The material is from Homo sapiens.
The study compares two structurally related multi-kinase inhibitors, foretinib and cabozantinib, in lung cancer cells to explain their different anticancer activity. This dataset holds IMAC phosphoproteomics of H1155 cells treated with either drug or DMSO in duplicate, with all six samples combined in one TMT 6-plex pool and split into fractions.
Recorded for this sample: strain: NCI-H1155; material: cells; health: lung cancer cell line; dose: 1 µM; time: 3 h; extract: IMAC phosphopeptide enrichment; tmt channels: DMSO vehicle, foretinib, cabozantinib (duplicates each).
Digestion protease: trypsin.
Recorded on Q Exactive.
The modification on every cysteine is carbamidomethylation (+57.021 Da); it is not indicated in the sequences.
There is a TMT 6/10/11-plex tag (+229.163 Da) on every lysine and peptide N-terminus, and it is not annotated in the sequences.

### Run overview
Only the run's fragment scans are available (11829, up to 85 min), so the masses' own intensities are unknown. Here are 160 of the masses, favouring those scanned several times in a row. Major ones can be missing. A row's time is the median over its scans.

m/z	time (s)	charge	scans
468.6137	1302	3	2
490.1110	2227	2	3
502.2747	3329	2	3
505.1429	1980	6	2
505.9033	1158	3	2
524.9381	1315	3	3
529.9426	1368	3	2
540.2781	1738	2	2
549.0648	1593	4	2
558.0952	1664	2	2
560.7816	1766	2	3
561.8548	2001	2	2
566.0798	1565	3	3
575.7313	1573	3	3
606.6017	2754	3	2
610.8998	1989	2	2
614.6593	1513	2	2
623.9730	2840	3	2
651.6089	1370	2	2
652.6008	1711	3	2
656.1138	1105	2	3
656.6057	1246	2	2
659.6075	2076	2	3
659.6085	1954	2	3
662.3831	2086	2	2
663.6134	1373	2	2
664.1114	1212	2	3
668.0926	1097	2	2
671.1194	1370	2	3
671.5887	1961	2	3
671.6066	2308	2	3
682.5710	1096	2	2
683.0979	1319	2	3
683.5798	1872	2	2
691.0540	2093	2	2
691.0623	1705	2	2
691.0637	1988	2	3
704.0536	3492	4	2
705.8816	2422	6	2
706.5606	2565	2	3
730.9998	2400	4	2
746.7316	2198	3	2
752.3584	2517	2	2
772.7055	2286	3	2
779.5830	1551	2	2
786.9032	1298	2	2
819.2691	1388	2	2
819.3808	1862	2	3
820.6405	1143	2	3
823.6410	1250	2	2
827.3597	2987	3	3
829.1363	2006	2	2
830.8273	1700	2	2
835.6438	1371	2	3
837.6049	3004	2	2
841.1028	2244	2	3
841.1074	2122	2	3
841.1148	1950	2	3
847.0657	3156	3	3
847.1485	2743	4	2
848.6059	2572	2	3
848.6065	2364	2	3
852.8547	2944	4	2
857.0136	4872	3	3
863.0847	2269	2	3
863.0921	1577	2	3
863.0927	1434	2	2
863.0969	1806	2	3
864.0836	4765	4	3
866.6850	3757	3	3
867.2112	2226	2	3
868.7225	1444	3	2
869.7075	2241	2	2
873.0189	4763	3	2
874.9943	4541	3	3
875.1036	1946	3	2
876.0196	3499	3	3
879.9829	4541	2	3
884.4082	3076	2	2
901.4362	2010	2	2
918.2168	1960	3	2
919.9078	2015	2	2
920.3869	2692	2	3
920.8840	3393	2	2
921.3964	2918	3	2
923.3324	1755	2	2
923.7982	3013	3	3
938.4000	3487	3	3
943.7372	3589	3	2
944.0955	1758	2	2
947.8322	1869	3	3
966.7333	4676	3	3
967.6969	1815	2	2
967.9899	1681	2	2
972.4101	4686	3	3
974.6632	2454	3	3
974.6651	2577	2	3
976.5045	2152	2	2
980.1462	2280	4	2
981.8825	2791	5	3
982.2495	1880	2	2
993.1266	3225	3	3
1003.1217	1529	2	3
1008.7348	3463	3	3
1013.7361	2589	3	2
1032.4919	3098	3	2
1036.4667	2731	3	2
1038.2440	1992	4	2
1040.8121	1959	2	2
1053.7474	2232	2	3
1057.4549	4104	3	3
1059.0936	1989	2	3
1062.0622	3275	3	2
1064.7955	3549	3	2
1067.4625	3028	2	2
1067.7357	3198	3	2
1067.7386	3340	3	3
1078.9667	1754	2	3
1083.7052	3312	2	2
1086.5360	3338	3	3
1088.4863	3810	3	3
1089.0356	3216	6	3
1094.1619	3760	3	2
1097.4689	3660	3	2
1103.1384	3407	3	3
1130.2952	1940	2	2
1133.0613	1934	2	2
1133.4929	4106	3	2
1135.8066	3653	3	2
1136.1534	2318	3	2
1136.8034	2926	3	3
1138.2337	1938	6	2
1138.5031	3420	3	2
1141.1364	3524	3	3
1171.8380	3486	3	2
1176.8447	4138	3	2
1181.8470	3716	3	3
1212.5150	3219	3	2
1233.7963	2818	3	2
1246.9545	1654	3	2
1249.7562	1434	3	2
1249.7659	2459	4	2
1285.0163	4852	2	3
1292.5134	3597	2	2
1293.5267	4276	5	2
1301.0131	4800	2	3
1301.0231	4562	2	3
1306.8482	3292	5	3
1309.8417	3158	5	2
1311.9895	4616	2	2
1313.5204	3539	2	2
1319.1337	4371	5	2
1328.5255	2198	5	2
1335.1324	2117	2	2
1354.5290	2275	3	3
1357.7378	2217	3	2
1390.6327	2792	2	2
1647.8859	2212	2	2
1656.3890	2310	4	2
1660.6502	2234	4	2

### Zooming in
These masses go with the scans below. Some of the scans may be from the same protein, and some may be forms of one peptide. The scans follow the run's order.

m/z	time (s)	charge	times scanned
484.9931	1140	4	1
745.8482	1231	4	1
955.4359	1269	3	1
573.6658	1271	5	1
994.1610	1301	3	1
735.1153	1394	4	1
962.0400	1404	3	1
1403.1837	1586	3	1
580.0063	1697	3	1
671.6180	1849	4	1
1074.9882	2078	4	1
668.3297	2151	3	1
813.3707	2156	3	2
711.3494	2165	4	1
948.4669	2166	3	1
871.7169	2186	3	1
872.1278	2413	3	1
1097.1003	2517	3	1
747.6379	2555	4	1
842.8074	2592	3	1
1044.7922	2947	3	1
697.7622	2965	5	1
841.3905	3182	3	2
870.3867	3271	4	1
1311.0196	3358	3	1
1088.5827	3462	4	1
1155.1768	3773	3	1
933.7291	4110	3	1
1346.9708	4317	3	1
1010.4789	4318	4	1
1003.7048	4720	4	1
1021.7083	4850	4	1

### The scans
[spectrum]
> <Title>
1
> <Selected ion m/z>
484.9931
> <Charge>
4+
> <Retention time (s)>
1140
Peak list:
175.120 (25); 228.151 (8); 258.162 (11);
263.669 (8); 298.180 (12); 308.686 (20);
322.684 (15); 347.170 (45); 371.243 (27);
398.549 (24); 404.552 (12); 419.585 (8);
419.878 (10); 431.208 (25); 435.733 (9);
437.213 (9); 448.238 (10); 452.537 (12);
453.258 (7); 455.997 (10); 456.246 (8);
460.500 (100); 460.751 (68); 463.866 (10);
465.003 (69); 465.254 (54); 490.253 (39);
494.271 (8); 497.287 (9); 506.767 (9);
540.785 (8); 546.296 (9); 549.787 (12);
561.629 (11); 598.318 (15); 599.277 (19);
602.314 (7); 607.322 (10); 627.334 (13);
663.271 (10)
Possible peptides: {"EREPEAASSRGS[+79.9663]PVR": 0.70, "EREPEAAS[+79.9663]SRGSPVR": 0.15, "EREPEAASS[+79.9663]RGSPVR": 0.15}
Positional isomers that this scan does not fully resolve.
Source protein: Ubiquitin carboxyl-terminal hydrolase 39 (USP39, Q53GS9)
Explained peaks, assuming the first: 460.500 prec-H3PO4⁴⁺; 460.751 prec-H3PO4⁴⁺+i; 371.243 y3; 175.120 y1; 322.684 b3²⁺; 598.318 y12-H3PO4²⁺; 627.334 b3-NH3; 549.787 y11-H3PO4²⁺; 258.162 b2²⁺; 448.238 b10³⁺; 497.287 y5-H3PO4; 506.767 b7²⁺; 435.733 b5²⁺

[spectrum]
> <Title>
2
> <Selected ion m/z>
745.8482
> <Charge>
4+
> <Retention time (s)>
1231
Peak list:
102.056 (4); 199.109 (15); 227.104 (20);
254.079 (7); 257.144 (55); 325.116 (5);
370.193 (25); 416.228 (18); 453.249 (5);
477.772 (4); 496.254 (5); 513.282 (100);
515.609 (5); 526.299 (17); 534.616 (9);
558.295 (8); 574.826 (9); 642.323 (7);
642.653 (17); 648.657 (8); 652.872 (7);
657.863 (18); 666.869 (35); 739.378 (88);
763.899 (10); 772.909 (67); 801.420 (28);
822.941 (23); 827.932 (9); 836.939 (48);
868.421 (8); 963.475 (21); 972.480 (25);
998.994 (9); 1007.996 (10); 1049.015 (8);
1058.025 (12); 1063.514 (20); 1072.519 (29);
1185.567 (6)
Possible peptides: {"RREEGPPPPSPDGASS[+79.9663]DAEPEPPSGR": 0.65, "RREEGPPPPSPDGAS[+79.9663]SDAEPEPPSGR": 0.35}
Positional isomers that this scan does not fully resolve.
Source protein: Structural maintenance of chromosomes protein 4 (SMC4, Q9NTJ3)
Explained peaks, assuming the first: 513.282 y5; 739.378 y7; 772.909 b12²⁺; 257.144 y5²⁺; 836.939 b14²⁺; 666.869 b10²⁺; 1072.519 b19-H3PO4²⁺; 801.420 b13²⁺; 370.193 y7²⁺; 972.480 b17-H3PO4²⁺; 227.104 int EP; 416.228 y4; 657.863 b10-H2O²⁺; 526.299 b7²⁺; 199.109 int EP-CO; 763.899 b12-H2O²⁺; 1007.996 b18-H3PO4²⁺; 574.826 b8²⁺; 534.616 b13³⁺; 827.932 b14-H2O²⁺; 868.421 y8; 558.295 b14³⁺; 642.323 y6; 1185.567 b21-H3PO4²⁺; 496.254 y5-NH3; 515.609 b12³⁺; 102.056 immonium E; 477.772 b6²⁺

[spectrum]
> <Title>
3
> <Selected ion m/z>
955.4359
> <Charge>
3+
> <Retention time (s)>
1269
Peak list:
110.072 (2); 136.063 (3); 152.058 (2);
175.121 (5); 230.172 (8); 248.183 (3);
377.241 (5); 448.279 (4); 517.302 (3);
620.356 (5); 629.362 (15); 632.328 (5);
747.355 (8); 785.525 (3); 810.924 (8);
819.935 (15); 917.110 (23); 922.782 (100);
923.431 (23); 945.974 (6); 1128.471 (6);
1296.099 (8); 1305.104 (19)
Possible peptides: {"FAS[+79.9663]DDEHDEHDENGATGPVKR": 0.99}
Source protein: Lupus La protein (SSB, P05455)
Explained peaks: 922.782 prec-H3PO4³⁺; 819.935 y13²⁺; 629.362 y10²⁺; 810.924 y13-H2O²⁺; 230.172 intact tag; 747.355 b5-H3PO4; 945.974 y15²⁺; 632.328 b4-H3PO4; 175.121 y1; 620.356 y10-H2O²⁺; 377.241 b1; 448.279 b2; 785.525 y5; 517.302 b3-H3PO4; 110.072 immonium H

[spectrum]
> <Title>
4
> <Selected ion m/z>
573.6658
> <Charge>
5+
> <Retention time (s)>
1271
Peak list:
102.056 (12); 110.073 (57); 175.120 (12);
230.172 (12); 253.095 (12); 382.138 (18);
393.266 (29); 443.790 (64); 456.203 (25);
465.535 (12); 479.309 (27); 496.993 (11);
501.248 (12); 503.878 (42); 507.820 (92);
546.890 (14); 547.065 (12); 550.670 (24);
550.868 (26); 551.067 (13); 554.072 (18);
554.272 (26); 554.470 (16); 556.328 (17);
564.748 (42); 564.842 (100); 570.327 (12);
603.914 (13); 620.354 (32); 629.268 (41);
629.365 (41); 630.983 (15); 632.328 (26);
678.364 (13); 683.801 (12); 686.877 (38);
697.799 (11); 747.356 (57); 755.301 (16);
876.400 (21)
Possible peptides: {"FAS[+79.9663]DDEHDEHDENGATGPVKR": 0.99}
Source protein: Lupus La protein (SSB, P05455)
Explained peaks: 564.842 y9²⁺; 507.820 y8²⁺; 443.790 y6²⁺; 110.073 immonium H; 747.356 b5-H3PO4; 564.748 b8-H3PO4²⁺; 629.365 y10²⁺; 629.268 b9-H3PO4²⁺; 686.877 y11²⁺; 620.354 y10-H2O²⁺; 393.266 y5²⁺; 479.309 y7²⁺; 554.272 prec-H3PO4⁵⁺+i; 632.328 b4-H3PO4; 876.400 b6-H3PO4; 554.072 prec-H3PO4⁵⁺; 382.138 int DEH; 556.328 y9-NH3²⁺; 554.470 prec-H3PO4⁵⁺+2i; 630.983 y15³⁺; 678.364 y11-NH3²⁺; 230.172 intact tag; 102.056 immonium E; 253.095 int HD; 175.120 y1; 697.799 b10-H3PO4²⁺

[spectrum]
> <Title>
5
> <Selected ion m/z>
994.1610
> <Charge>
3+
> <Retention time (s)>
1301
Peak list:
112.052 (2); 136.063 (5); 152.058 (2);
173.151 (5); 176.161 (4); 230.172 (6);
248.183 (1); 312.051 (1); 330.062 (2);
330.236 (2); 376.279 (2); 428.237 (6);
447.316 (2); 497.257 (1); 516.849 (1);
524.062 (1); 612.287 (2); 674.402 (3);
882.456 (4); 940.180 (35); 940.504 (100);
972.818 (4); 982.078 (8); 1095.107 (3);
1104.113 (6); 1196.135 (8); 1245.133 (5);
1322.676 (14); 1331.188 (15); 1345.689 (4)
Possible peptides: {"M[+15.9949]DS[+79.9663]DEDEKEGEEEKVAK": 0.90}
Source protein: Protein IWS1 homolog (IWS1, Q96ST2)
Explained peaks: 982.078 y11²⁺; 1196.135 y15-H3PO4²⁺; 230.172 intact tag; 428.237 b2-CH4SO; 1104.113 y13²⁺; 1245.133 y15²⁺; 1095.107 y13-H2O²⁺; 674.402 y8²⁺; 447.316 y2; 376.279 y1; 516.849 y5²⁺

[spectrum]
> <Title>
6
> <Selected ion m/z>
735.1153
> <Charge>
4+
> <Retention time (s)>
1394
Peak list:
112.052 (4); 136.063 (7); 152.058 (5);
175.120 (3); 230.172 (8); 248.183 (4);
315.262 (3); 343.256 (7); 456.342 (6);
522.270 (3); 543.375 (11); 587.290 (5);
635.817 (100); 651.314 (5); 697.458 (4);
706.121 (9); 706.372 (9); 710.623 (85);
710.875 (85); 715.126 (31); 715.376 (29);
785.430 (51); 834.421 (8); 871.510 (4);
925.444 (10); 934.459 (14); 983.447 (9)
Possible peptides: {"IISPGSSTPSSTRS[+79.9663]PPPGRDESYPR": 0.80}
Source protein: Regulation of nuclear pre-mRNA domain-containing protein 2 (RPRD2, Q5VT52), if the peptide is right
Explained peaks: 635.817 y11²⁺; 710.875 prec-H3PO4⁴⁺+i; 710.623 prec-H3PO4⁴⁺; 785.430 b14-H3PO4²⁺; 934.459 y17-H3PO4²⁺; 543.375 b3; 983.447 y17²⁺; 230.172 intact tag; 834.421 b14²⁺; 343.256 b1; 456.342 b2; 587.290 y10²⁺; 651.314 y5; 871.510 b7; 522.270 y4; 315.262 a1; 175.120 y1

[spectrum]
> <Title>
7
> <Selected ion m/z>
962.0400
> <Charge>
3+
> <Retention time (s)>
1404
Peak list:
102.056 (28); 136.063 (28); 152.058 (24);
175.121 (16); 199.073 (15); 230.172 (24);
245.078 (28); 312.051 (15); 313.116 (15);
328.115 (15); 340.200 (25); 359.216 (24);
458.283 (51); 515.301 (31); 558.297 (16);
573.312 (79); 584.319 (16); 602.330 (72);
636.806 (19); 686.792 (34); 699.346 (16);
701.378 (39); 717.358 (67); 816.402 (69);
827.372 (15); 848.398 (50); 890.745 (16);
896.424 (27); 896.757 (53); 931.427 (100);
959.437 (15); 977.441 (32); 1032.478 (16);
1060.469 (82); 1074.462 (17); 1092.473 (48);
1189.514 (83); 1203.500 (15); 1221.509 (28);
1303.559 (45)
Possible peptides: {"EVDQDDEENSEEDEM[+15.9949]DS[+79.9663]GTMVR": 0.70, "EVDQDDEENSEEDEM[+15.9949]DSGT[+79.9663]MVR": 0.10, "EVDQDDEENS[+79.9663]EEDEM[+15.9949]DSGTMVR": 0.10}
Positional isomers that this scan does not fully resolve.
Source protein: Serine/threonine-protein kinase 4 (STK4, Q13043)
Explained peaks, assuming the first: 931.427 b6; 1189.514 b8; 1060.469 b7; 573.312 b3; 816.402 b5; 458.283 b2; 1303.559 b9; 701.378 b4; 102.056 immonium E; 245.078 int DE; 359.216 b1; 230.172 intact tag; 175.121 y1; 1032.478 a7

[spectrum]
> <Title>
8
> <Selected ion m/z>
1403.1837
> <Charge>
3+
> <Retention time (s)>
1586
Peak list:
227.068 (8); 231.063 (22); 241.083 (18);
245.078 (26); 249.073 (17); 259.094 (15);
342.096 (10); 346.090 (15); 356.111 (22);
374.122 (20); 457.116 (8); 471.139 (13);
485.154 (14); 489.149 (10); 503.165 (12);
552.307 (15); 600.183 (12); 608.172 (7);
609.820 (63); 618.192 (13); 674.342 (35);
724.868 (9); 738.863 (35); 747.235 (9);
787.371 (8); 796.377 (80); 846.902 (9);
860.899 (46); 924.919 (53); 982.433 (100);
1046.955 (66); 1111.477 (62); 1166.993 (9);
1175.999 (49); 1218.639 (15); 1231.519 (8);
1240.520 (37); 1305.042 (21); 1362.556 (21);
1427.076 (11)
Possible peptides: {"KEEEEDEEDEEDEEEEEDEEDEDEEEDDDD": 0.90}
Source protein: High mobility group protein B1 (HMGB1, P09429)
Explained peaks: 796.377 b9²⁺; 609.820 b6²⁺; 860.899 b10²⁺; 674.342 b7²⁺; 738.863 b8²⁺; 231.063 y2-H2O; 356.111 int EED-H2O; 374.122 int EED; 249.073 y2; 346.090 y3-H2O; 552.307 b5²⁺; 1218.639 b6; 503.165 int EEED; 489.149 int DEED; 787.371 b9-H2O²⁺; 608.172 y5

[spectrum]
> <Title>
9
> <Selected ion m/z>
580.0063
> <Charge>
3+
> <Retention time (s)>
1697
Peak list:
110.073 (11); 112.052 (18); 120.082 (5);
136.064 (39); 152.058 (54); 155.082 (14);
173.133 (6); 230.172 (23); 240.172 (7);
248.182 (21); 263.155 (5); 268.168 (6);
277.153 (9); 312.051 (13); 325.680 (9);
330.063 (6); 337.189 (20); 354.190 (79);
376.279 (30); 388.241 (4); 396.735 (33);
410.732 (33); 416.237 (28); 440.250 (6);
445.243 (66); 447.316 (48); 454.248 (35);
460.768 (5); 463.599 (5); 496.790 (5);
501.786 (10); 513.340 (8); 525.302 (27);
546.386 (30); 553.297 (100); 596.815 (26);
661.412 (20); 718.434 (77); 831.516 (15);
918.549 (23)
Possible peptides: {"GEHPGLSIGDVAK": 0.99}
Source protein: High mobility group protein B1 (HMGB1, P09429) (or a close relative)
Explained peaks: 553.297 b3; 354.190 b5²⁺; 718.434 y5; 445.243 b7-H2O²⁺; 447.316 y2; 454.248 b7²⁺; 410.732 b6²⁺; 546.386 y3; 376.279 y1; 416.237 b2; 525.302 a3; 596.815 b10²⁺; 230.172 intact tag; 918.549 y7; 661.412 y4; 831.516 y6; 155.082 int PG; 110.073 immonium H; 501.786 b8-H2O²⁺; 277.153 b3²⁺; 325.680 b4²⁺; 268.168 int PGL; 388.241 a2

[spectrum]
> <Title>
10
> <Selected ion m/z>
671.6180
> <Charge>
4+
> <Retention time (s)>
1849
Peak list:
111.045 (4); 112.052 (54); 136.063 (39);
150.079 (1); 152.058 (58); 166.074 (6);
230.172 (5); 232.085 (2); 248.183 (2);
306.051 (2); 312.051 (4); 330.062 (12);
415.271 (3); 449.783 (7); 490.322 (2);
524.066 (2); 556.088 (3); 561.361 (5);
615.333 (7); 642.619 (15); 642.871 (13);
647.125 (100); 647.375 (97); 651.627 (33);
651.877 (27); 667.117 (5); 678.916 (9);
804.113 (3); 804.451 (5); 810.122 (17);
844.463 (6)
Possible peptides: {"KNQS[+79.9663]SEDILRDAQVANK": 0.85}
Source protein: Apoptosis-stimulating of p53 protein 2 (TP53BP2, Q13625)
Explained peaks: 647.125 prec-H3PO4⁴⁺; 647.375 prec-H3PO4⁴⁺+i; 678.916 y10²⁺; 615.333 b7-H3PO4²⁺; 449.783 b4-H3PO4²⁺; 844.463 y13²⁺; 230.172 intact tag; 667.117 prec-H2O⁴⁺; 561.361 y3; 415.271 b3²⁺; 490.322 y2

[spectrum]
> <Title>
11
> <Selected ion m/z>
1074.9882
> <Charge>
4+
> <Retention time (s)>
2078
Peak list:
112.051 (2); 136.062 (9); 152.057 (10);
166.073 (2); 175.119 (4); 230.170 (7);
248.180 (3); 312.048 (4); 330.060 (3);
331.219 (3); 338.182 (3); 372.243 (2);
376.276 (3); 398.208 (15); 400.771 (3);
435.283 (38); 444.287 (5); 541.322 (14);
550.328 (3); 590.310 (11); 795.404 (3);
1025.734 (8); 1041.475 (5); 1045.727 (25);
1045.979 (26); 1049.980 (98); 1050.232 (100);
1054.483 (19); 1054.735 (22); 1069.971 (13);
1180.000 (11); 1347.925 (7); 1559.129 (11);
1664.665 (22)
Possible peptides: {"AAAKS[+79.9663]PDLSNQNSDQANEEWETASESSDFTSERR via the M+1 peak": 0.55}
Source protein: Protein PRRC2A (PRRC2A, P48634), if the peptide is right
Explained peaks: 1050.232 prec-H3PO4⁴⁺; 435.283 b5-H3PO4²⁺; 398.208 y6²⁺; 541.322 b7-H3PO4²⁺; 590.310 b7²⁺; 1180.000 y20²⁺; 230.170 intact tag; 175.119 y1; 795.404 y6; 400.771 b4²⁺; 331.219 y2; 372.243 b2

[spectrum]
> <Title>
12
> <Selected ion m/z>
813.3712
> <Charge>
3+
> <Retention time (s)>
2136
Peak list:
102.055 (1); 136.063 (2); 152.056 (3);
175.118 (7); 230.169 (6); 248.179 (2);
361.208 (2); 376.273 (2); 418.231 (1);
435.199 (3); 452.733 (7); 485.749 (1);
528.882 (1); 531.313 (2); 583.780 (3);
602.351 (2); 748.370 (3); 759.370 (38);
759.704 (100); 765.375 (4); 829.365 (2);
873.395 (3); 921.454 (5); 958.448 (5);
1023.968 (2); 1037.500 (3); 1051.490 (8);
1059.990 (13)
Possible peptides: {"MGLAM[+15.9949]GGGGGAS[+79.9663]FDRAIEMER": 0.90}
Source protein: Heterogeneous nuclear ribonucleoprotein M (HNRNPM, P52272)
Explained peaks: 175.118 y1; 452.733 y7²⁺; 230.169 intact tag; 748.370 y6; 435.199 y3; 583.780 y9²⁺; 531.313 b3; 602.351 b4; 361.208 b1; 418.231 b2; 102.055 immonium E

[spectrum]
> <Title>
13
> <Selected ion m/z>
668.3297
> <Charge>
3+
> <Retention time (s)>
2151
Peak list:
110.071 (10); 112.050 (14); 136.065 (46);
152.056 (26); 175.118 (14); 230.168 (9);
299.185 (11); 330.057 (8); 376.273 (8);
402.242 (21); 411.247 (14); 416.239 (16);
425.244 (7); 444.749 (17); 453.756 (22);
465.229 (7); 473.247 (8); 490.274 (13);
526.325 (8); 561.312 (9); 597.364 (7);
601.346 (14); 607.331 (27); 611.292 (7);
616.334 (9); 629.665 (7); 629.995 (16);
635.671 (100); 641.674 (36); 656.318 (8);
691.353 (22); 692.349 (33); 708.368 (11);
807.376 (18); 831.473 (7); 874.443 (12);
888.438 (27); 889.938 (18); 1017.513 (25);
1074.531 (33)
Possible peptides: {"RAS[+79.9663]APHGPLDMAPFAR": 0.99}
Source protein: Sesquipedalian-1 (PHETA1, Q8N4B1)
Explained peaks: 635.671 prec-H3PO4³⁺; 1074.531 y10; 692.349 y6; 607.331 b10-H3PO4²⁺; 1017.513 y9; 807.376 y7; 444.749 b7-H3PO4²⁺; 416.239 b6-H3PO4²⁺; 175.118 y1; 490.274 y4; 708.368 b12-H3PO4²⁺; 299.185 b4-H3PO4²⁺; 110.071 immonium H; 230.168 intact tag; 561.312 y5; 526.325 b3-H3PO4; 473.247 y4-NH3; 656.318 b10²⁺; 597.364 b4-H3PO4; 465.229 b6²⁺; 831.473 b6-H3PO4

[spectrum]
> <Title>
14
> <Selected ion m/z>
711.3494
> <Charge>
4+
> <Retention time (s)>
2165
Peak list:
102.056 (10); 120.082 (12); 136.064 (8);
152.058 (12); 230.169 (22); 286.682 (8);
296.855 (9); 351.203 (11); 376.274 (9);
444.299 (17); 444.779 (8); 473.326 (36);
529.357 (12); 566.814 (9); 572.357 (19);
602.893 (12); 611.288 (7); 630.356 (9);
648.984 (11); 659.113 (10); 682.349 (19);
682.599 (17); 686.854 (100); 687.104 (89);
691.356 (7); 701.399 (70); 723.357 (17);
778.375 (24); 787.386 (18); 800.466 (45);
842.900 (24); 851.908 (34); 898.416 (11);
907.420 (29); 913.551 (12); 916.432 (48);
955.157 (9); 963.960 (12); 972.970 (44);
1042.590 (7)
Possible peptides: {"TIQEVLEEQS[+79.9663]EDEDREAKR": 0.99}
Source protein: DNA ligase 1 (LIG1, P18858)
Explained peaks: 686.854 prec-H3PO4⁴⁺; 687.104 prec-H3PO4⁴⁺+i; 701.399 b4; 916.432 y13-H3PO4²⁺; 800.466 b5; 972.970 y14-H3PO4²⁺; 851.908 y12-H3PO4²⁺; 230.169 intact tag; 572.357 b3; 787.386 y11-H3PO4²⁺; 723.357 y10-H3PO4²⁺; 444.299 b2; 913.551 b6; 102.056 immonium E; 296.855 y5³⁺; 566.814 y7²⁺; 444.779 y5²⁺; 1042.590 b7

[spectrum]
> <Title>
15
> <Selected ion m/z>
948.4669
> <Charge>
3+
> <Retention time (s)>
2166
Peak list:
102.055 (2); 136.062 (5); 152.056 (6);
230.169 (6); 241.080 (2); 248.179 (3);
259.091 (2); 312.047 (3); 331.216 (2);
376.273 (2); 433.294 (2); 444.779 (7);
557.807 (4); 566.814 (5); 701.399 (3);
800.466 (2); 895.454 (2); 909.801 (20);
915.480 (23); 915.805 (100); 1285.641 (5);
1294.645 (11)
Possible peptides: {"TIQEVLEEQS[+79.9663]EDEDREAKR via the M+1 peak": 0.85}
Source protein: DNA ligase 1 (LIG1, P18858)
Explained peaks: 444.779 y5²⁺; 230.169 intact tag; 566.814 y7²⁺; 1285.641 b18-H3PO4²⁺; 557.807 y7-H2O²⁺; 701.399 b4; 331.216 b1; 800.466 b5; 102.055 immonium E

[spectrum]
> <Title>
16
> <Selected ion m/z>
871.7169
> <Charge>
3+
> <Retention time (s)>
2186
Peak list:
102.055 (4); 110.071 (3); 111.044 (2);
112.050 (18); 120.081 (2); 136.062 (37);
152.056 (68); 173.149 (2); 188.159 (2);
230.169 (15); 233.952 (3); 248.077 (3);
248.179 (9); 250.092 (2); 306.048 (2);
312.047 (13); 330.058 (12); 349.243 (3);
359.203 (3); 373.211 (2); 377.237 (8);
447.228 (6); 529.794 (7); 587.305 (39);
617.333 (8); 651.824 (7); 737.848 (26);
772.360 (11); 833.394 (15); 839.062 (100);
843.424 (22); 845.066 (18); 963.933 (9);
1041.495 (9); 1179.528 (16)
Possible peptides: {"FPDRLAEDEGDS[+79.9663]EPEAVGQSR": 0.99}
Source protein: Tyrosine-protein kinase BAZ1B (BAZ1B, Q9UIG0)
Explained peaks: 839.062 prec-H3PO4³⁺; 587.305 b8²⁺; 737.848 b11²⁺; 843.424 y8; 230.169 intact tag; 772.360 b12-H3PO4²⁺; 963.933 y18-H3PO4²⁺; 1041.495 y10-H3PO4; 617.333 y6; 377.237 b1; 529.794 b7²⁺; 651.824 b9²⁺; 447.228 y4; 102.055 immonium E; 349.243 a1; 373.211 b4²⁺; 120.081 immonium F

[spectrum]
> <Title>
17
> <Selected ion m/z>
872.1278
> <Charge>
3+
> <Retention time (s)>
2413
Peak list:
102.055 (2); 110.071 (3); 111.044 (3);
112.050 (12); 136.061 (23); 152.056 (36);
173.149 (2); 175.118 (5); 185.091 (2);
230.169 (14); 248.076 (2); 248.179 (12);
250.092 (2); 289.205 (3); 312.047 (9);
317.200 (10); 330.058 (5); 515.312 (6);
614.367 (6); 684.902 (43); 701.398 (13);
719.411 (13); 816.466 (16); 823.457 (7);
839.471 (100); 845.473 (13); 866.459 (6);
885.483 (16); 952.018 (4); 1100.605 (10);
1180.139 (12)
Possible peptides: {"SPSLSPSPPS[+79.9663]PLEKTPLGER": 0.90}
Source protein: Microtubule-associated protein 1B (MAP1B, P46821)
Explained peaks: 839.471 prec-H3PO4³⁺; 684.902 y10²⁺; 816.466 y13-H3PO4²⁺; 885.483 b7; 230.169 intact tag; 701.398 b5; 719.411 y11-H3PO4²⁺; 317.200 b1; 1100.605 y19-H3PO4²⁺; 866.459 prec-NH3³⁺; 614.367 b4; 515.312 y7²⁺; 175.118 y1; 952.018 y16-H3PO4²⁺; 289.205 a1; 185.091 int PS; 102.055 immonium E

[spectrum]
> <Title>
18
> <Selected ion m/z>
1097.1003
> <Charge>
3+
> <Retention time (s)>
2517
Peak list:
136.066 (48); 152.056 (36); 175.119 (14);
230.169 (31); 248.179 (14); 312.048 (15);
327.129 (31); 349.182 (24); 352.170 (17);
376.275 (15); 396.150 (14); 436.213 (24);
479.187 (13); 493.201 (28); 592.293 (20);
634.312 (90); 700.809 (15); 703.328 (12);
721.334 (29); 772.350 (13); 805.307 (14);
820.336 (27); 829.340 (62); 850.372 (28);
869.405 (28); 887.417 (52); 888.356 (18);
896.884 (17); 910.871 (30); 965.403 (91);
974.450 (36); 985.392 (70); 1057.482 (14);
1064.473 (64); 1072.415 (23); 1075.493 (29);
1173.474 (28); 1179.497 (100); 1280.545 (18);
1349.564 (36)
Possible peptides: {"SGSMEEDVDT[+79.9663]SP[+15.9949]GGDYYTSPS[+79.9663]SPTSSSR via the M+1 peak": 0.99}
Source protein: Nuclear factor 1 C-type (NFIC, P08651)
Explained peaks: 1179.497 b9; 965.403 b7; 634.312 y6; 985.392 y9; 1064.473 b8; 887.417 y9-H3PO4; 974.450 y10-H3PO4; 1349.564 b11-H3PO4; 230.169 intact tag; 721.334 b5; 1075.493 y11-H3PO4; 850.372 b6; 493.201 y9²⁺; 1173.474 y11; 436.213 y4; 349.182 y3; 592.293 b4; 352.170 y7-H2O²⁺; 175.119 y1; 703.328 b5-H2O

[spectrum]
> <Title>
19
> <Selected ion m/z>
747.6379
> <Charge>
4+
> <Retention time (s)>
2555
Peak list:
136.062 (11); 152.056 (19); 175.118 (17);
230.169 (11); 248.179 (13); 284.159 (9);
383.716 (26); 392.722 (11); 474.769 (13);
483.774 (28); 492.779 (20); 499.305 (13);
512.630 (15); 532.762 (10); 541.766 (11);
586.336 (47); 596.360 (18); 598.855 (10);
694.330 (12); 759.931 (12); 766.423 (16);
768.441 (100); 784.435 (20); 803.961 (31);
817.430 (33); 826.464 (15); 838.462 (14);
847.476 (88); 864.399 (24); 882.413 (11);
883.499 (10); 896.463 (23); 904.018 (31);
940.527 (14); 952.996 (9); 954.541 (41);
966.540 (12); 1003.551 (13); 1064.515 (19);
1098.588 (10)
Possible peptides: {"S[+79.9663]LSSPTVTLSAPLEGAKDS[+79.9663]PVRR via the M+1 peak": 0.60, "SLS[+79.9663]SPTVTLSAPLEGAKDS[+79.9663]PVRR via the M+1 peak": 0.20, "SLSS[+79.9663]PTVTLSAPLEGAKDS[+79.9663]PVRR via the M+1 peak": 0.20}
Positional isomers that this scan does not fully resolve.
Source protein: E3 ubiquitin-protein ligase NEDD4-like (NEDD4L, Q96PU5)
Explained peaks, assuming the first: 768.441 y12-H3PO4²⁺; 847.476 y14-H3PO4²⁺; 586.336 b4-H3PO4; 954.541 y16-H3PO4²⁺; 817.430 y12²⁺; 803.961 y13-H3PO4²⁺; 904.018 y15-H3PO4²⁺; 864.399 b6-H2O; 896.463 y14²⁺; 784.435 b6-H3PO4; 1064.515 b8-H2O; 596.360 y5-H3PO4; 175.118 y1; 499.305 b3-H3PO4; 694.330 y5; 882.413 b6; 230.169 intact tag; 598.855 y9-H3PO4²⁺; 883.499 b7-H3PO4

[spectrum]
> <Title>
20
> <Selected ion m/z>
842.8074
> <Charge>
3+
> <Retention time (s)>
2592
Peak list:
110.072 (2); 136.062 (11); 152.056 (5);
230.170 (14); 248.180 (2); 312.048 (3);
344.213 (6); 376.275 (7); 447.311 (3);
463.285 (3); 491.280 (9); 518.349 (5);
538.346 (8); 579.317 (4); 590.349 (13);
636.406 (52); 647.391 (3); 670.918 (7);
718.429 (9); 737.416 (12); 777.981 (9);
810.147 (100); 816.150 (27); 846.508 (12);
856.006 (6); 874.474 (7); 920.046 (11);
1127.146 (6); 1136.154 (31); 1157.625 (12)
Possible peptides: {"NFVFHTLS[+79.9663]PVKAEAAK": 0.98}
Source protein: Claspin (CLSPN, Q9HAW4)
Explained peaks: 810.147 prec-H3PO4³⁺; 636.406 y8²⁺; 230.170 intact tag; 590.349 b3; 1157.625 b8-H3PO4; 737.416 b4; 846.508 y12-H3PO4²⁺; 920.046 y13-H3PO4²⁺; 777.981 y11-H3PO4²⁺; 718.429 y5; 491.280 b2; 538.346 y6²⁺; 376.275 y1; 670.918 y9-H3PO4²⁺; 874.474 b5; 344.213 b1; 856.006 b11-H3PO4²⁺; 518.349 y3; 579.317 b8-H3PO4²⁺; 647.391 y4; 447.311 y2; 463.285 a2; 110.072 immonium H

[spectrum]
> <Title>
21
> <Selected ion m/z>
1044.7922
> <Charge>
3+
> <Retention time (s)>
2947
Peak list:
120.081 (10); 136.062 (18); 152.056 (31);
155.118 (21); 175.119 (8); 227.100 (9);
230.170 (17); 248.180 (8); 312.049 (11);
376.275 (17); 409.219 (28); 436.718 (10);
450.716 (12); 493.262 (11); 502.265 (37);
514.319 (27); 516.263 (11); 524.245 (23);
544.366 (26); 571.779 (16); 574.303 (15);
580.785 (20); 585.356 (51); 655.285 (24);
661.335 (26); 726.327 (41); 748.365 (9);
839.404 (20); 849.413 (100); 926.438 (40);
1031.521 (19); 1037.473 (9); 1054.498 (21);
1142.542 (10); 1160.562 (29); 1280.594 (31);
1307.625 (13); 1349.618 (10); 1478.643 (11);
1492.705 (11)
Possible peptides: {"SEQSSM[+15.9949]SIEFGQES[+79.9663]PEQSLAMDFSR": 0.85, "SEQSSM[+15.9949]S[+79.9663]IEFGQESPEQSLAMDFSR": 0.10}
Positional isomers that this scan does not fully resolve.
Source protein: Microtubule-associated protein 1B (MAP1B, P46821)
Explained peaks, assuming the first: 726.327 y6; 926.438 y8; 1280.594 y11; 1160.562 b9-CH4SO; 409.219 y3; 661.335 b4; 655.285 y5; 524.245 y4; 1054.498 y9; 839.404 y7; 1031.521 b8-CH4SO; 230.170 intact tag; 574.303 b3; 1307.625 b10-CH4SO; 1492.705 b12-CH4SO; 1349.618 y12-H3PO4; 120.081 immonium F; 748.365 b5; 1037.473 y9-NH3; 175.119 y1

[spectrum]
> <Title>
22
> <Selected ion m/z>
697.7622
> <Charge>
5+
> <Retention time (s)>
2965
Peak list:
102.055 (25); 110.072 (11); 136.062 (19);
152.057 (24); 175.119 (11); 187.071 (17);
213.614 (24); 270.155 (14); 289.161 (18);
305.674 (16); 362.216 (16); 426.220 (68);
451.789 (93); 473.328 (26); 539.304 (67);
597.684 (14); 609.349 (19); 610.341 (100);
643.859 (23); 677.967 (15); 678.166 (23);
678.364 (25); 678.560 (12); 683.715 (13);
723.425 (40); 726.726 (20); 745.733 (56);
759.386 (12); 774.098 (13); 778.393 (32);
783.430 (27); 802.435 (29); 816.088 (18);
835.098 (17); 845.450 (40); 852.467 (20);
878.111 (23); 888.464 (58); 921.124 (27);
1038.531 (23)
Possible peptides: {"SKLDWES[+79.9663]FKEEEGIGEELAIHNR via the M+1 peak": 0.98}
Source protein: Craniofacial development protein 1 (CFDP1, Q9UEE9)
Explained peaks: 610.341 y5; 451.789 b4²⁺; 426.220 y3; 539.304 y4; 723.425 y6; 778.393 b13³⁺; 921.124 b17³⁺; 678.364 prec-H3PO4⁵⁺+2i; 102.055 immonium E; 213.614 y3²⁺; 643.859 b7-H3PO4²⁺; 678.166 prec-H3PO4⁵⁺+i; 1038.531 y9; 878.111 b16³⁺; 852.467 y7; 609.349 b6²⁺; 816.088 b14³⁺; 289.161 y2; 187.071 int EG; 835.098 b15³⁺; 362.216 y6²⁺; 305.674 y5²⁺; 677.967 prec-H3PO4⁵⁺; 270.155 y4²⁺; 759.386 b12³⁺; 678.560 prec-H3PO4⁵⁺+3i; 110.072 immonium H; 175.119 y1

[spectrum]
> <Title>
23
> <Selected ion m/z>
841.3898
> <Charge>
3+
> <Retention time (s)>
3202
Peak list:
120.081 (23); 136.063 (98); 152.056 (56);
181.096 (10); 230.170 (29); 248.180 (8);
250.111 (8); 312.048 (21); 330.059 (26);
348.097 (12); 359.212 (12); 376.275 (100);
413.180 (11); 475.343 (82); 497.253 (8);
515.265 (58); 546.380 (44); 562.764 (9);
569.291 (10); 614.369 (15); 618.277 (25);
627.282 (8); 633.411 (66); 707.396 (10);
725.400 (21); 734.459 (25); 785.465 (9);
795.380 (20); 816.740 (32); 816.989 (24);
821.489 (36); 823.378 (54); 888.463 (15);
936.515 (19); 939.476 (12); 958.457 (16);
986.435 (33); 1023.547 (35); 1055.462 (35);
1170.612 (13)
Possible peptides: {"ESS[+79.9663]PLYS[+79.9663]PTFSDSTSAVK via the M+1 peak": 0.80, "ES[+79.9663]SPLYS[+79.9663]PTFSDSTSAVK via the M+1 peak": 0.15}
Positional isomers that this scan does not fully resolve.
Source protein: Microtubule-associated protein 1B (MAP1B, P46821)
Explained peaks, assuming the first: 376.275 y1; 475.343 y2; 633.411 y4; 515.265 b3-H3PO4; 823.378 b5; 546.380 y3; 821.489 y6; 1023.547 y8; 1055.462 b7-H3PO4; 986.435 b6; 230.170 intact tag; 734.459 y5; 120.081 immonium F; 725.400 b5-H3PO4; 795.380 a5; 936.515 y7; 888.463 b6-H3PO4; 1170.612 y9; 359.212 b1

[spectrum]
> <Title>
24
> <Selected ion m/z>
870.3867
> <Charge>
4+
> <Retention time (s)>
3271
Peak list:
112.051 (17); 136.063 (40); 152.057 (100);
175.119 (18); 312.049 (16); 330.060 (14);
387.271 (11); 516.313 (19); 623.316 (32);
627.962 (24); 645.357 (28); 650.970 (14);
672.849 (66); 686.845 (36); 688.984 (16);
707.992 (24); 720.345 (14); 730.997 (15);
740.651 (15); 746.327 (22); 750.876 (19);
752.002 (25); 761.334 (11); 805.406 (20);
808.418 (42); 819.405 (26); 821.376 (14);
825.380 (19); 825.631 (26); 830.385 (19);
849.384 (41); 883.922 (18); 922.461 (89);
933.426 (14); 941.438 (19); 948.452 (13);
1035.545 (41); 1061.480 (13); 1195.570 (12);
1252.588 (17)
Possible peptides: {"MTEEEVEM[+15.9949]LVAGHEDS[+79.9663]NGCINYEELVR": 0.90}
Source protein: Isoform Smooth muscle of Myosin light polypeptide 6 (MYL6, P60660-2)
Explained peaks: 922.461 y7; 808.418 y6; 849.384 b5; 1035.545 y8; 645.357 y5; 516.313 y4; 175.119 y1; 1252.588 y10; 720.345 b4; 948.452 b6; 1195.570 y9; 387.271 y3

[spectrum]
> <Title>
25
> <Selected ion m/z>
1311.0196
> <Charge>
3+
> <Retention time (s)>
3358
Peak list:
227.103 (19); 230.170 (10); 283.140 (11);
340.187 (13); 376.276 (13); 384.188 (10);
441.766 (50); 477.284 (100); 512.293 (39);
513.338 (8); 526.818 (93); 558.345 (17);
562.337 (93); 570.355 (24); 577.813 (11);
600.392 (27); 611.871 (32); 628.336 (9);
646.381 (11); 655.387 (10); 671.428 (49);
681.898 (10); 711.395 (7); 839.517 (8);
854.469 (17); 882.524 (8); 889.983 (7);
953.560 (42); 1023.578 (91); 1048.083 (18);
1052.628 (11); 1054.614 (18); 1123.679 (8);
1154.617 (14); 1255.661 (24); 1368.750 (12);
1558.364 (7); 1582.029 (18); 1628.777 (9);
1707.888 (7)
Possible peptides: unknown

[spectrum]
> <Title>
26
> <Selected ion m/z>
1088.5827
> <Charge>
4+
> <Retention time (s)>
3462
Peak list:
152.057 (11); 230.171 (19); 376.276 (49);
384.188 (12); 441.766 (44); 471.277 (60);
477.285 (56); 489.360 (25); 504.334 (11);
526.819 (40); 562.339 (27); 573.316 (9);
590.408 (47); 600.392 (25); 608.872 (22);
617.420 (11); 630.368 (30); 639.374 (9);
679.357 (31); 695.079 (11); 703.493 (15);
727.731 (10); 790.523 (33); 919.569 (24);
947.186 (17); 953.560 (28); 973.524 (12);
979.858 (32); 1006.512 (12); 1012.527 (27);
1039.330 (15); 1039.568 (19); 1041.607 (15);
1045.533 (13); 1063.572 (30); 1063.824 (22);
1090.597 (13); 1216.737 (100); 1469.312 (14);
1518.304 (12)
Possible peptides: {"LASVPAGGAVAVSAAPGS[+79.9663]AAPAAGS[+79.9663]APAAAEEKKDEK": 0.20, "LASVPAGGAVAVS[+79.9663]AAPGSAAPAAGS[+79.9663]APAAAEEKKDEK": 0.20, "LASVPAGGAVAVS[+79.9663]AAPGS[+79.9663]AAPAAGSAPAAAEEKKDEK": 0.15}
Positional isomers that this scan does not fully resolve.
Source protein: Large ribosomal subunit protein P2 (RPLP2, P05387), if the peptide is right
Explained peaks, assuming the first: 376.276 y1; 953.560 b9; 600.392 b4; 230.171 intact tag; 1090.597 y14-H2O²⁺

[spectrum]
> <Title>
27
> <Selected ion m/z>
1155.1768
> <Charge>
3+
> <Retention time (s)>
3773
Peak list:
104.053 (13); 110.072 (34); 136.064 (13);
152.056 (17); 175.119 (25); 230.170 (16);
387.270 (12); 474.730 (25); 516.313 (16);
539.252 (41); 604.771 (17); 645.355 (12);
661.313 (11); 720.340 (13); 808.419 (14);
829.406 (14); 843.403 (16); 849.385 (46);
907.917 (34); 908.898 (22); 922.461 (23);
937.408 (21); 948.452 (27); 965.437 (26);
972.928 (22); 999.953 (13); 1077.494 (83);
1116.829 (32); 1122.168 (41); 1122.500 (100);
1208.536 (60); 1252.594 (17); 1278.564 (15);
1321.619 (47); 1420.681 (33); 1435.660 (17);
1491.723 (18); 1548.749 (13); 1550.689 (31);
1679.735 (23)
Possible peptides: {"MTEEEVEMLVAGHEDS[+79.9663]NGCINYEELVR via the M+1 peak": 0.99}
Source protein: Isoform Smooth muscle of Myosin light polypeptide 6 (MYL6, P60660-2)
Explained peaks: 1077.494 b7; 1208.536 b8; 1321.619 b9; 849.385 b5; 110.072 immonium H; 1420.681 b10; 1550.689 y13-H3PO4; 948.452 b6; 965.437 b15²⁺; 175.119 y1; 922.461 y7; 1679.735 y14-H3PO4; 908.898 y15-H3PO4²⁺; 972.928 y17-H3PO4²⁺; 937.408 y16-H3PO4²⁺; 1491.723 b11; 1435.660 y12-H3PO4; 1252.594 y10; 516.313 y4; 843.403 b13²⁺; 230.170 intact tag; 808.419 y6; 720.340 b4; 1548.749 b12; 999.953 b16-H3PO4²⁺; 104.053 immonium M; 387.270 y3; 645.355 y5

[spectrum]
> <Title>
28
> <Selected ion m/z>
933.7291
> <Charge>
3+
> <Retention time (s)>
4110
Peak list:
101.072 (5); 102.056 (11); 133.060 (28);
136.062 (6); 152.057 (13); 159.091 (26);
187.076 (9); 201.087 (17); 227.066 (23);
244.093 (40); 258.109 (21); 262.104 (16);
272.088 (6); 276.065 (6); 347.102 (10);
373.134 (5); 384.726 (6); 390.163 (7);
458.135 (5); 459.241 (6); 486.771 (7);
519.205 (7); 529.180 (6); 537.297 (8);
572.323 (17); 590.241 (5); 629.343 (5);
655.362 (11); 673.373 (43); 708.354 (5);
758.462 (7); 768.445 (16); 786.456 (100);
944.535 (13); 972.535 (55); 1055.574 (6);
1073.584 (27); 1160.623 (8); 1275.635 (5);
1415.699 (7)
Possible peptides: {"DNLTLWT[+79.9663]S[+79.9663]DMQGDGEEQNK": 0.90}
Source protein: 14-3-3 protein epsilon (YWHAE, P62258)
Explained peaks: 786.456 b5; 972.535 b6; 673.373 b4; 159.091 immonium W; 258.109 int EQ; 572.323 b3; 768.445 b5-H2O; 944.535 a6; 102.056 immonium E; 655.362 b4-H2O; 758.462 a5; 1055.574 b7-H3PO4; 459.241 b2; 101.072 immonium Q

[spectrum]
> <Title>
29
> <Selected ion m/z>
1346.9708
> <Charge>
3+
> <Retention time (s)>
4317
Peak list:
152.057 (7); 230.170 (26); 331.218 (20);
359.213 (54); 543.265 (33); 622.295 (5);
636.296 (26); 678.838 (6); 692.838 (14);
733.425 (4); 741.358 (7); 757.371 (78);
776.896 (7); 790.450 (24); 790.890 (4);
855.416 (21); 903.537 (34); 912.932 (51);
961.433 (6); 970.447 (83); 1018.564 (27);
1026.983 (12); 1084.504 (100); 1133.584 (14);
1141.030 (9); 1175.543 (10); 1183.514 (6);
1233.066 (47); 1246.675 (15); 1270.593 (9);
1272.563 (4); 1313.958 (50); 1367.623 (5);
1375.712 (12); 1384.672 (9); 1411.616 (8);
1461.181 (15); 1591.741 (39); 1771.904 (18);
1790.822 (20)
Possible peptides: {"EPWDGRDGELPVEDDIDLS[+79.9663]DVELDDLGKDEL via the M+2 peak": 0.99}
Source protein: Protein disulfide-isomerase A6 (PDIA6, Q15084)
Explained peaks: 1084.504 b17²⁺; 970.447 b15²⁺; 757.371 b4; 359.213 b1; 912.932 b14²⁺; 1233.066 b20-H3PO4²⁺; 903.537 y6; 543.265 b7²⁺; 1018.564 y7; 636.296 b9²⁺; 230.170 intact tag; 790.450 y5; 855.416 b13²⁺; 331.218 a1; 1771.904 y14-H3PO4; 1246.675 y9; 1461.181 b24-H3PO4²⁺; 1133.584 y8; 692.838 b10²⁺; 1375.712 y10; 1026.983 b16²⁺; 1175.543 b19-H3PO4²⁺; 1384.672 b10; 1141.030 b18²⁺; 741.358 b11²⁺; 961.433 b15-H2O²⁺; 1367.623 b10-NH3; 790.890 b12²⁺; 733.425 y4

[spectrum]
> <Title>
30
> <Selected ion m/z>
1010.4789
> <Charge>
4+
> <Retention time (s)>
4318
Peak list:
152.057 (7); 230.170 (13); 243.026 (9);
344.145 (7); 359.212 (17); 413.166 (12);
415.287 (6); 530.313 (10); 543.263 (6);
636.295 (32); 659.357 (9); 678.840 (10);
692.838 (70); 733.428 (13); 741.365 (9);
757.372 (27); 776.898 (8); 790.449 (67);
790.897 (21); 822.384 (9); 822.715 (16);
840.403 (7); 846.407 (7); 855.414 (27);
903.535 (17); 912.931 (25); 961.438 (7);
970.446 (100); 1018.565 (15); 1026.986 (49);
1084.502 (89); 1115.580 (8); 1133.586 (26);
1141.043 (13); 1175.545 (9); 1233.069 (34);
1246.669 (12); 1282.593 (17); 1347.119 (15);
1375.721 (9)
Possible peptides: {"EPWDGRDGELPVEDDIDLS[+79.9663]DVELDDLGKDEL via the M+2 peak": 0.99}
Source protein: Protein disulfide-isomerase A6 (PDIA6, Q15084)
Explained peaks: 970.446 b15²⁺; 1084.502 b17²⁺; 692.838 b10²⁺; 790.449 y5; 1026.986 b16²⁺; 1233.069 b20-H3PO4²⁺; 636.295 b9²⁺; 757.372 b4; 855.414 b13²⁺; 1133.586 y8; 912.931 b14²⁺; 790.897 b12²⁺; 903.535 y6; 359.212 b1; 1282.593 b21-H3PO4²⁺; 1347.119 b22-H3PO4²⁺; 1018.565 y7; 733.428 y4; 230.170 intact tag; 1141.043 b18²⁺; 1246.669 y9; 530.313 int GKD; 659.357 int GKDE; 1375.721 y10; 1175.545 b19-H3PO4²⁺; 741.365 b11²⁺; 1115.580 y8-H2O; 846.407 b13-H2O²⁺; 961.438 b15-H2O²⁺; 344.145 int VED; 543.263 b7²⁺; 415.287 int GK

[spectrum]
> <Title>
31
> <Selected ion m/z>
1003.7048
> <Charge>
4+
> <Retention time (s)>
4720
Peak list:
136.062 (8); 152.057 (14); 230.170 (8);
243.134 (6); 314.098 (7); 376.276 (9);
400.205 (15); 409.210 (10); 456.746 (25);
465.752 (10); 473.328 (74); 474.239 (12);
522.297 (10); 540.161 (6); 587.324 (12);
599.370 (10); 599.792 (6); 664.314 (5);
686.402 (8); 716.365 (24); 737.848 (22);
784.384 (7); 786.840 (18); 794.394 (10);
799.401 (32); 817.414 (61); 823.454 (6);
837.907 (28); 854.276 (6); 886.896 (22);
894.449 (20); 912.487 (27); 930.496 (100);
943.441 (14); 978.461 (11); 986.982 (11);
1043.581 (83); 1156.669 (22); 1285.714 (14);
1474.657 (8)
Possible peptides: {"EDIETLILEDS[+79.9663]EDENALSIFETNCHSGS[+79.9663]PK via the M+1 peak": 0.95}
Source protein: ATPase family AAA domain-containing protein 2B (ATAD2B, Q9ULI0)
Explained peaks: 930.496 b6; 1043.581 b7; 473.328 y2; 817.414 b5; 799.401 b5-H2O; 837.907 y13-H3PO4²⁺; 912.487 b6-H2O; 716.365 b4; 886.896 y13²⁺; 1156.669 b8; 737.848 y11-H3PO4²⁺; 894.449 y14-H3PO4²⁺; 786.840 y11²⁺; 1285.714 b9; 943.441 y14²⁺; 474.239 b2; 587.324 b3; 986.982 y16-H3PO4²⁺; 794.394 y12-H3PO4²⁺; 599.370 y4-H3PO4; 376.276 y1; 686.402 y5-H3PO4; 230.170 intact tag; 784.384 y5; 599.792 y9-H3PO4²⁺; 243.134 int IE; 664.314 y10-H3PO4²⁺

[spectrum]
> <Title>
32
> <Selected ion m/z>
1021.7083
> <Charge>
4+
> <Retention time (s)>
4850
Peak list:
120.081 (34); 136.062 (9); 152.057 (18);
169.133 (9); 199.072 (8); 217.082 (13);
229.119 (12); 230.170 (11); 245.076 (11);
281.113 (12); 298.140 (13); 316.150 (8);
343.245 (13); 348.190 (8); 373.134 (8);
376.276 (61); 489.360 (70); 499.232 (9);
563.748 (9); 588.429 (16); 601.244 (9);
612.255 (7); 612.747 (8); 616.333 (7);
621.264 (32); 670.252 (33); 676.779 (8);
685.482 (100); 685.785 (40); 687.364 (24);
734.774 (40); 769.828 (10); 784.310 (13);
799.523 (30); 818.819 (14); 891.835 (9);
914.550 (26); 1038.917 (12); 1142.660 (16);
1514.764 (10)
Possible peptides: {"TGGGGGAS[+79.9663]GS[+79.9663]DEDEVSEVESFILDQEDLDNPVLK": 0.85}
Source protein: Ankyrin repeat and KH domain-containing protein 1 (ANKHD1, Q8IWZ3)
Explained peaks: 685.482 y4; 489.360 y2; 376.276 y1; 120.081 immonium F; 799.523 y5; 914.550 y6; 687.364 b7; 588.429 y3; 1142.660 y8; 343.245 y4²⁺; 217.082 int SE; 298.140 int EVS-H2O; 229.119 int EV; 230.170 intact tag; 245.076 int DE; 316.150 int EVS; 373.134 int DQE; 199.072 int SE-H2O; 348.190 int SFI

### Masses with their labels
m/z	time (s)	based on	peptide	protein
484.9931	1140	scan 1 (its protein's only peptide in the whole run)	EREPEAASSRGS[+79.9663]PVR (site uncertain)	USP39 (rests on one peptide)
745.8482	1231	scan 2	RREEGPPPPSPDGASS[+79.9663]DAEPEPPSGR (site uncertain)	SMC4
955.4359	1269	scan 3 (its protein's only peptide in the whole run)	FAS[+79.9663]DDEHDEHDENGATGPVKR	SSB (rests on one peptide)
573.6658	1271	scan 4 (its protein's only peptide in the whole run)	FAS[+79.9663]DDEHDEHDENGATGPVKR	SSB (rests on one peptide)
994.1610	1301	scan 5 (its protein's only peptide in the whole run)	M[+15.9949]DS[+79.9663]DEDEKEGEEEKVAK	IWS1 (rests on one peptide)
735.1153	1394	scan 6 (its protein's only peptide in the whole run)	IISPGSSTPSSTRS[+79.9663]PPPGRDESYPR (uncertain)	RPRD2, if the peptide is right (rests on one peptide)
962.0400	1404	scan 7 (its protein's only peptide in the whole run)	EVDQDDEENSEEDEM[+15.9949]DS[+79.9663]GTMVR (site uncertain)	STK4 (rests on one peptide)
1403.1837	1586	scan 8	KEEEEDEEDEEDEEEEEDEEDEDEEEDDDD	HMGB1
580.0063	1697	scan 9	GEHPGLSIGDVAK	HMGB1 (or a close relative)
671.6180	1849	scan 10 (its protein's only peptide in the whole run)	KNQS[+79.9663]SEDILRDAQVANK	TP53BP2 (rests on one peptide)
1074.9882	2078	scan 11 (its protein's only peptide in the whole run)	AAAKS[+79.9663]PDLSNQNSDQANEEWETASESSDFTSERR via the M+1 peak (uncertain)	PRRC2A, if the peptide is right (rests on one peptide)
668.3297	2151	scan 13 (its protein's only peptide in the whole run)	RAS[+79.9663]APHGPLDMAPFAR	PHETA1 (rests on one peptide)
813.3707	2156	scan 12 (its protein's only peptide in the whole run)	MGLAM[+15.9949]GGGGGAS[+79.9663]FDRAIEMER	HNRNPM (rests on one peptide)
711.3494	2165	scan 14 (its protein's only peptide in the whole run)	TIQEVLEEQS[+79.9663]EDEDREAKR	LIG1 (rests on one peptide)
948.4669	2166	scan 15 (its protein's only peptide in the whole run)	TIQEVLEEQS[+79.9663]EDEDREAKR via the M+1 peak	LIG1 (rests on one peptide)
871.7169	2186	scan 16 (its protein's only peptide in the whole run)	FPDRLAEDEGDS[+79.9663]EPEAVGQSR	BAZ1B (rests on one peptide)
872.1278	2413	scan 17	SPSLSPSPPS[+79.9663]PLEKTPLGER	MAP1B
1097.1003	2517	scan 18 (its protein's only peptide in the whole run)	SGSMEEDVDT[+79.9663]SP[+15.9949]GGDYYTSPS[+79.9663]SPTSSSR via the M+1 peak	NFIC (rests on one peptide)
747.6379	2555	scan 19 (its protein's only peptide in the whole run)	S[+79.9663]LSSPTVTLSAPLEGAKDS[+79.9663]PVRR via the M+1 peak (site uncertain)	NEDD4L (rests on one peptide)
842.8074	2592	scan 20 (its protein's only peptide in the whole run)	NFVFHTLS[+79.9663]PVKAEAAK	CLSPN (rests on one peptide)
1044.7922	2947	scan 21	SEQSSM[+15.9949]SIEFGQES[+79.9663]PEQSLAMDFSR (site uncertain)	MAP1B
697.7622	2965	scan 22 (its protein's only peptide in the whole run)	SKLDWES[+79.9663]FKEEEGIGEELAIHNR via the M+1 peak	CFDP1 (rests on one peptide)
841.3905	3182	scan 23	ESS[+79.9663]PLYS[+79.9663]PTFSDSTSAVK via the M+1 peak (site uncertain)	MAP1B
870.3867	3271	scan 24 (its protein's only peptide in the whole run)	MTEEEVEM[+15.9949]LVAGHEDS[+79.9663]NGCINYEELVR	MYL6 (rests on one peptide)
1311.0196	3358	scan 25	unassigned	-
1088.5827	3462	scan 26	LASVPAGGAVAVSAAPGS[+79.9663]AAPAAGS[+79.9663]APAAAEEKKDEK (only a guess)	RPLP2, if the peptide is right
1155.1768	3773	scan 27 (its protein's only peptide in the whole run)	MTEEEVEMLVAGHEDS[+79.9663]NGCINYEELVR via the M+1 peak	MYL6 (rests on one peptide)
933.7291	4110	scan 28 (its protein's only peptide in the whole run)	DNLTLWT[+79.9663]S[+79.9663]DMQGDGEEQNK	YWHAE (rests on one peptide)
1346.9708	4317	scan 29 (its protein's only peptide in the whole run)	EPWDGRDGELPVEDDIDLS[+79.9663]DVELDDLGKDEL via the M+2 peak	PDIA6 (rests on one peptide)
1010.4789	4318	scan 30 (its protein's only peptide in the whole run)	EPWDGRDGELPVEDDIDLS[+79.9663]DVELDDLGKDEL via the M+2 peak	PDIA6 (rests on one peptide)
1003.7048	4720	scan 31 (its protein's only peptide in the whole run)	EDIETLILEDS[+79.9663]EDENALSIFETNCHSGS[+79.9663]PK via the M+1 peak	ATAD2B (rests on one peptide)
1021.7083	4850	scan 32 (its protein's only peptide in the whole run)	TGGGGGAS[+79.9663]GS[+79.9663]DEDEVSEVESFILDQEDLDNPVLK	ANKHD1 (rests on one peptide)

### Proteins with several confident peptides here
- Scans 8 and 9: 2 peptides of High mobility group protein B1 (HMGB1, P09429). These scans cover residues 115-127 and 185-214 of its 215 residues. 1 of the peptides could also come from a close relative.
- Scans 17, 21 and 23: 3 peptides of Microtubule-associated protein 1B (MAP1B, P46821). These scans cover residues 1256-1275, 1640-1664 and 1791-1808 of its 2468 residues.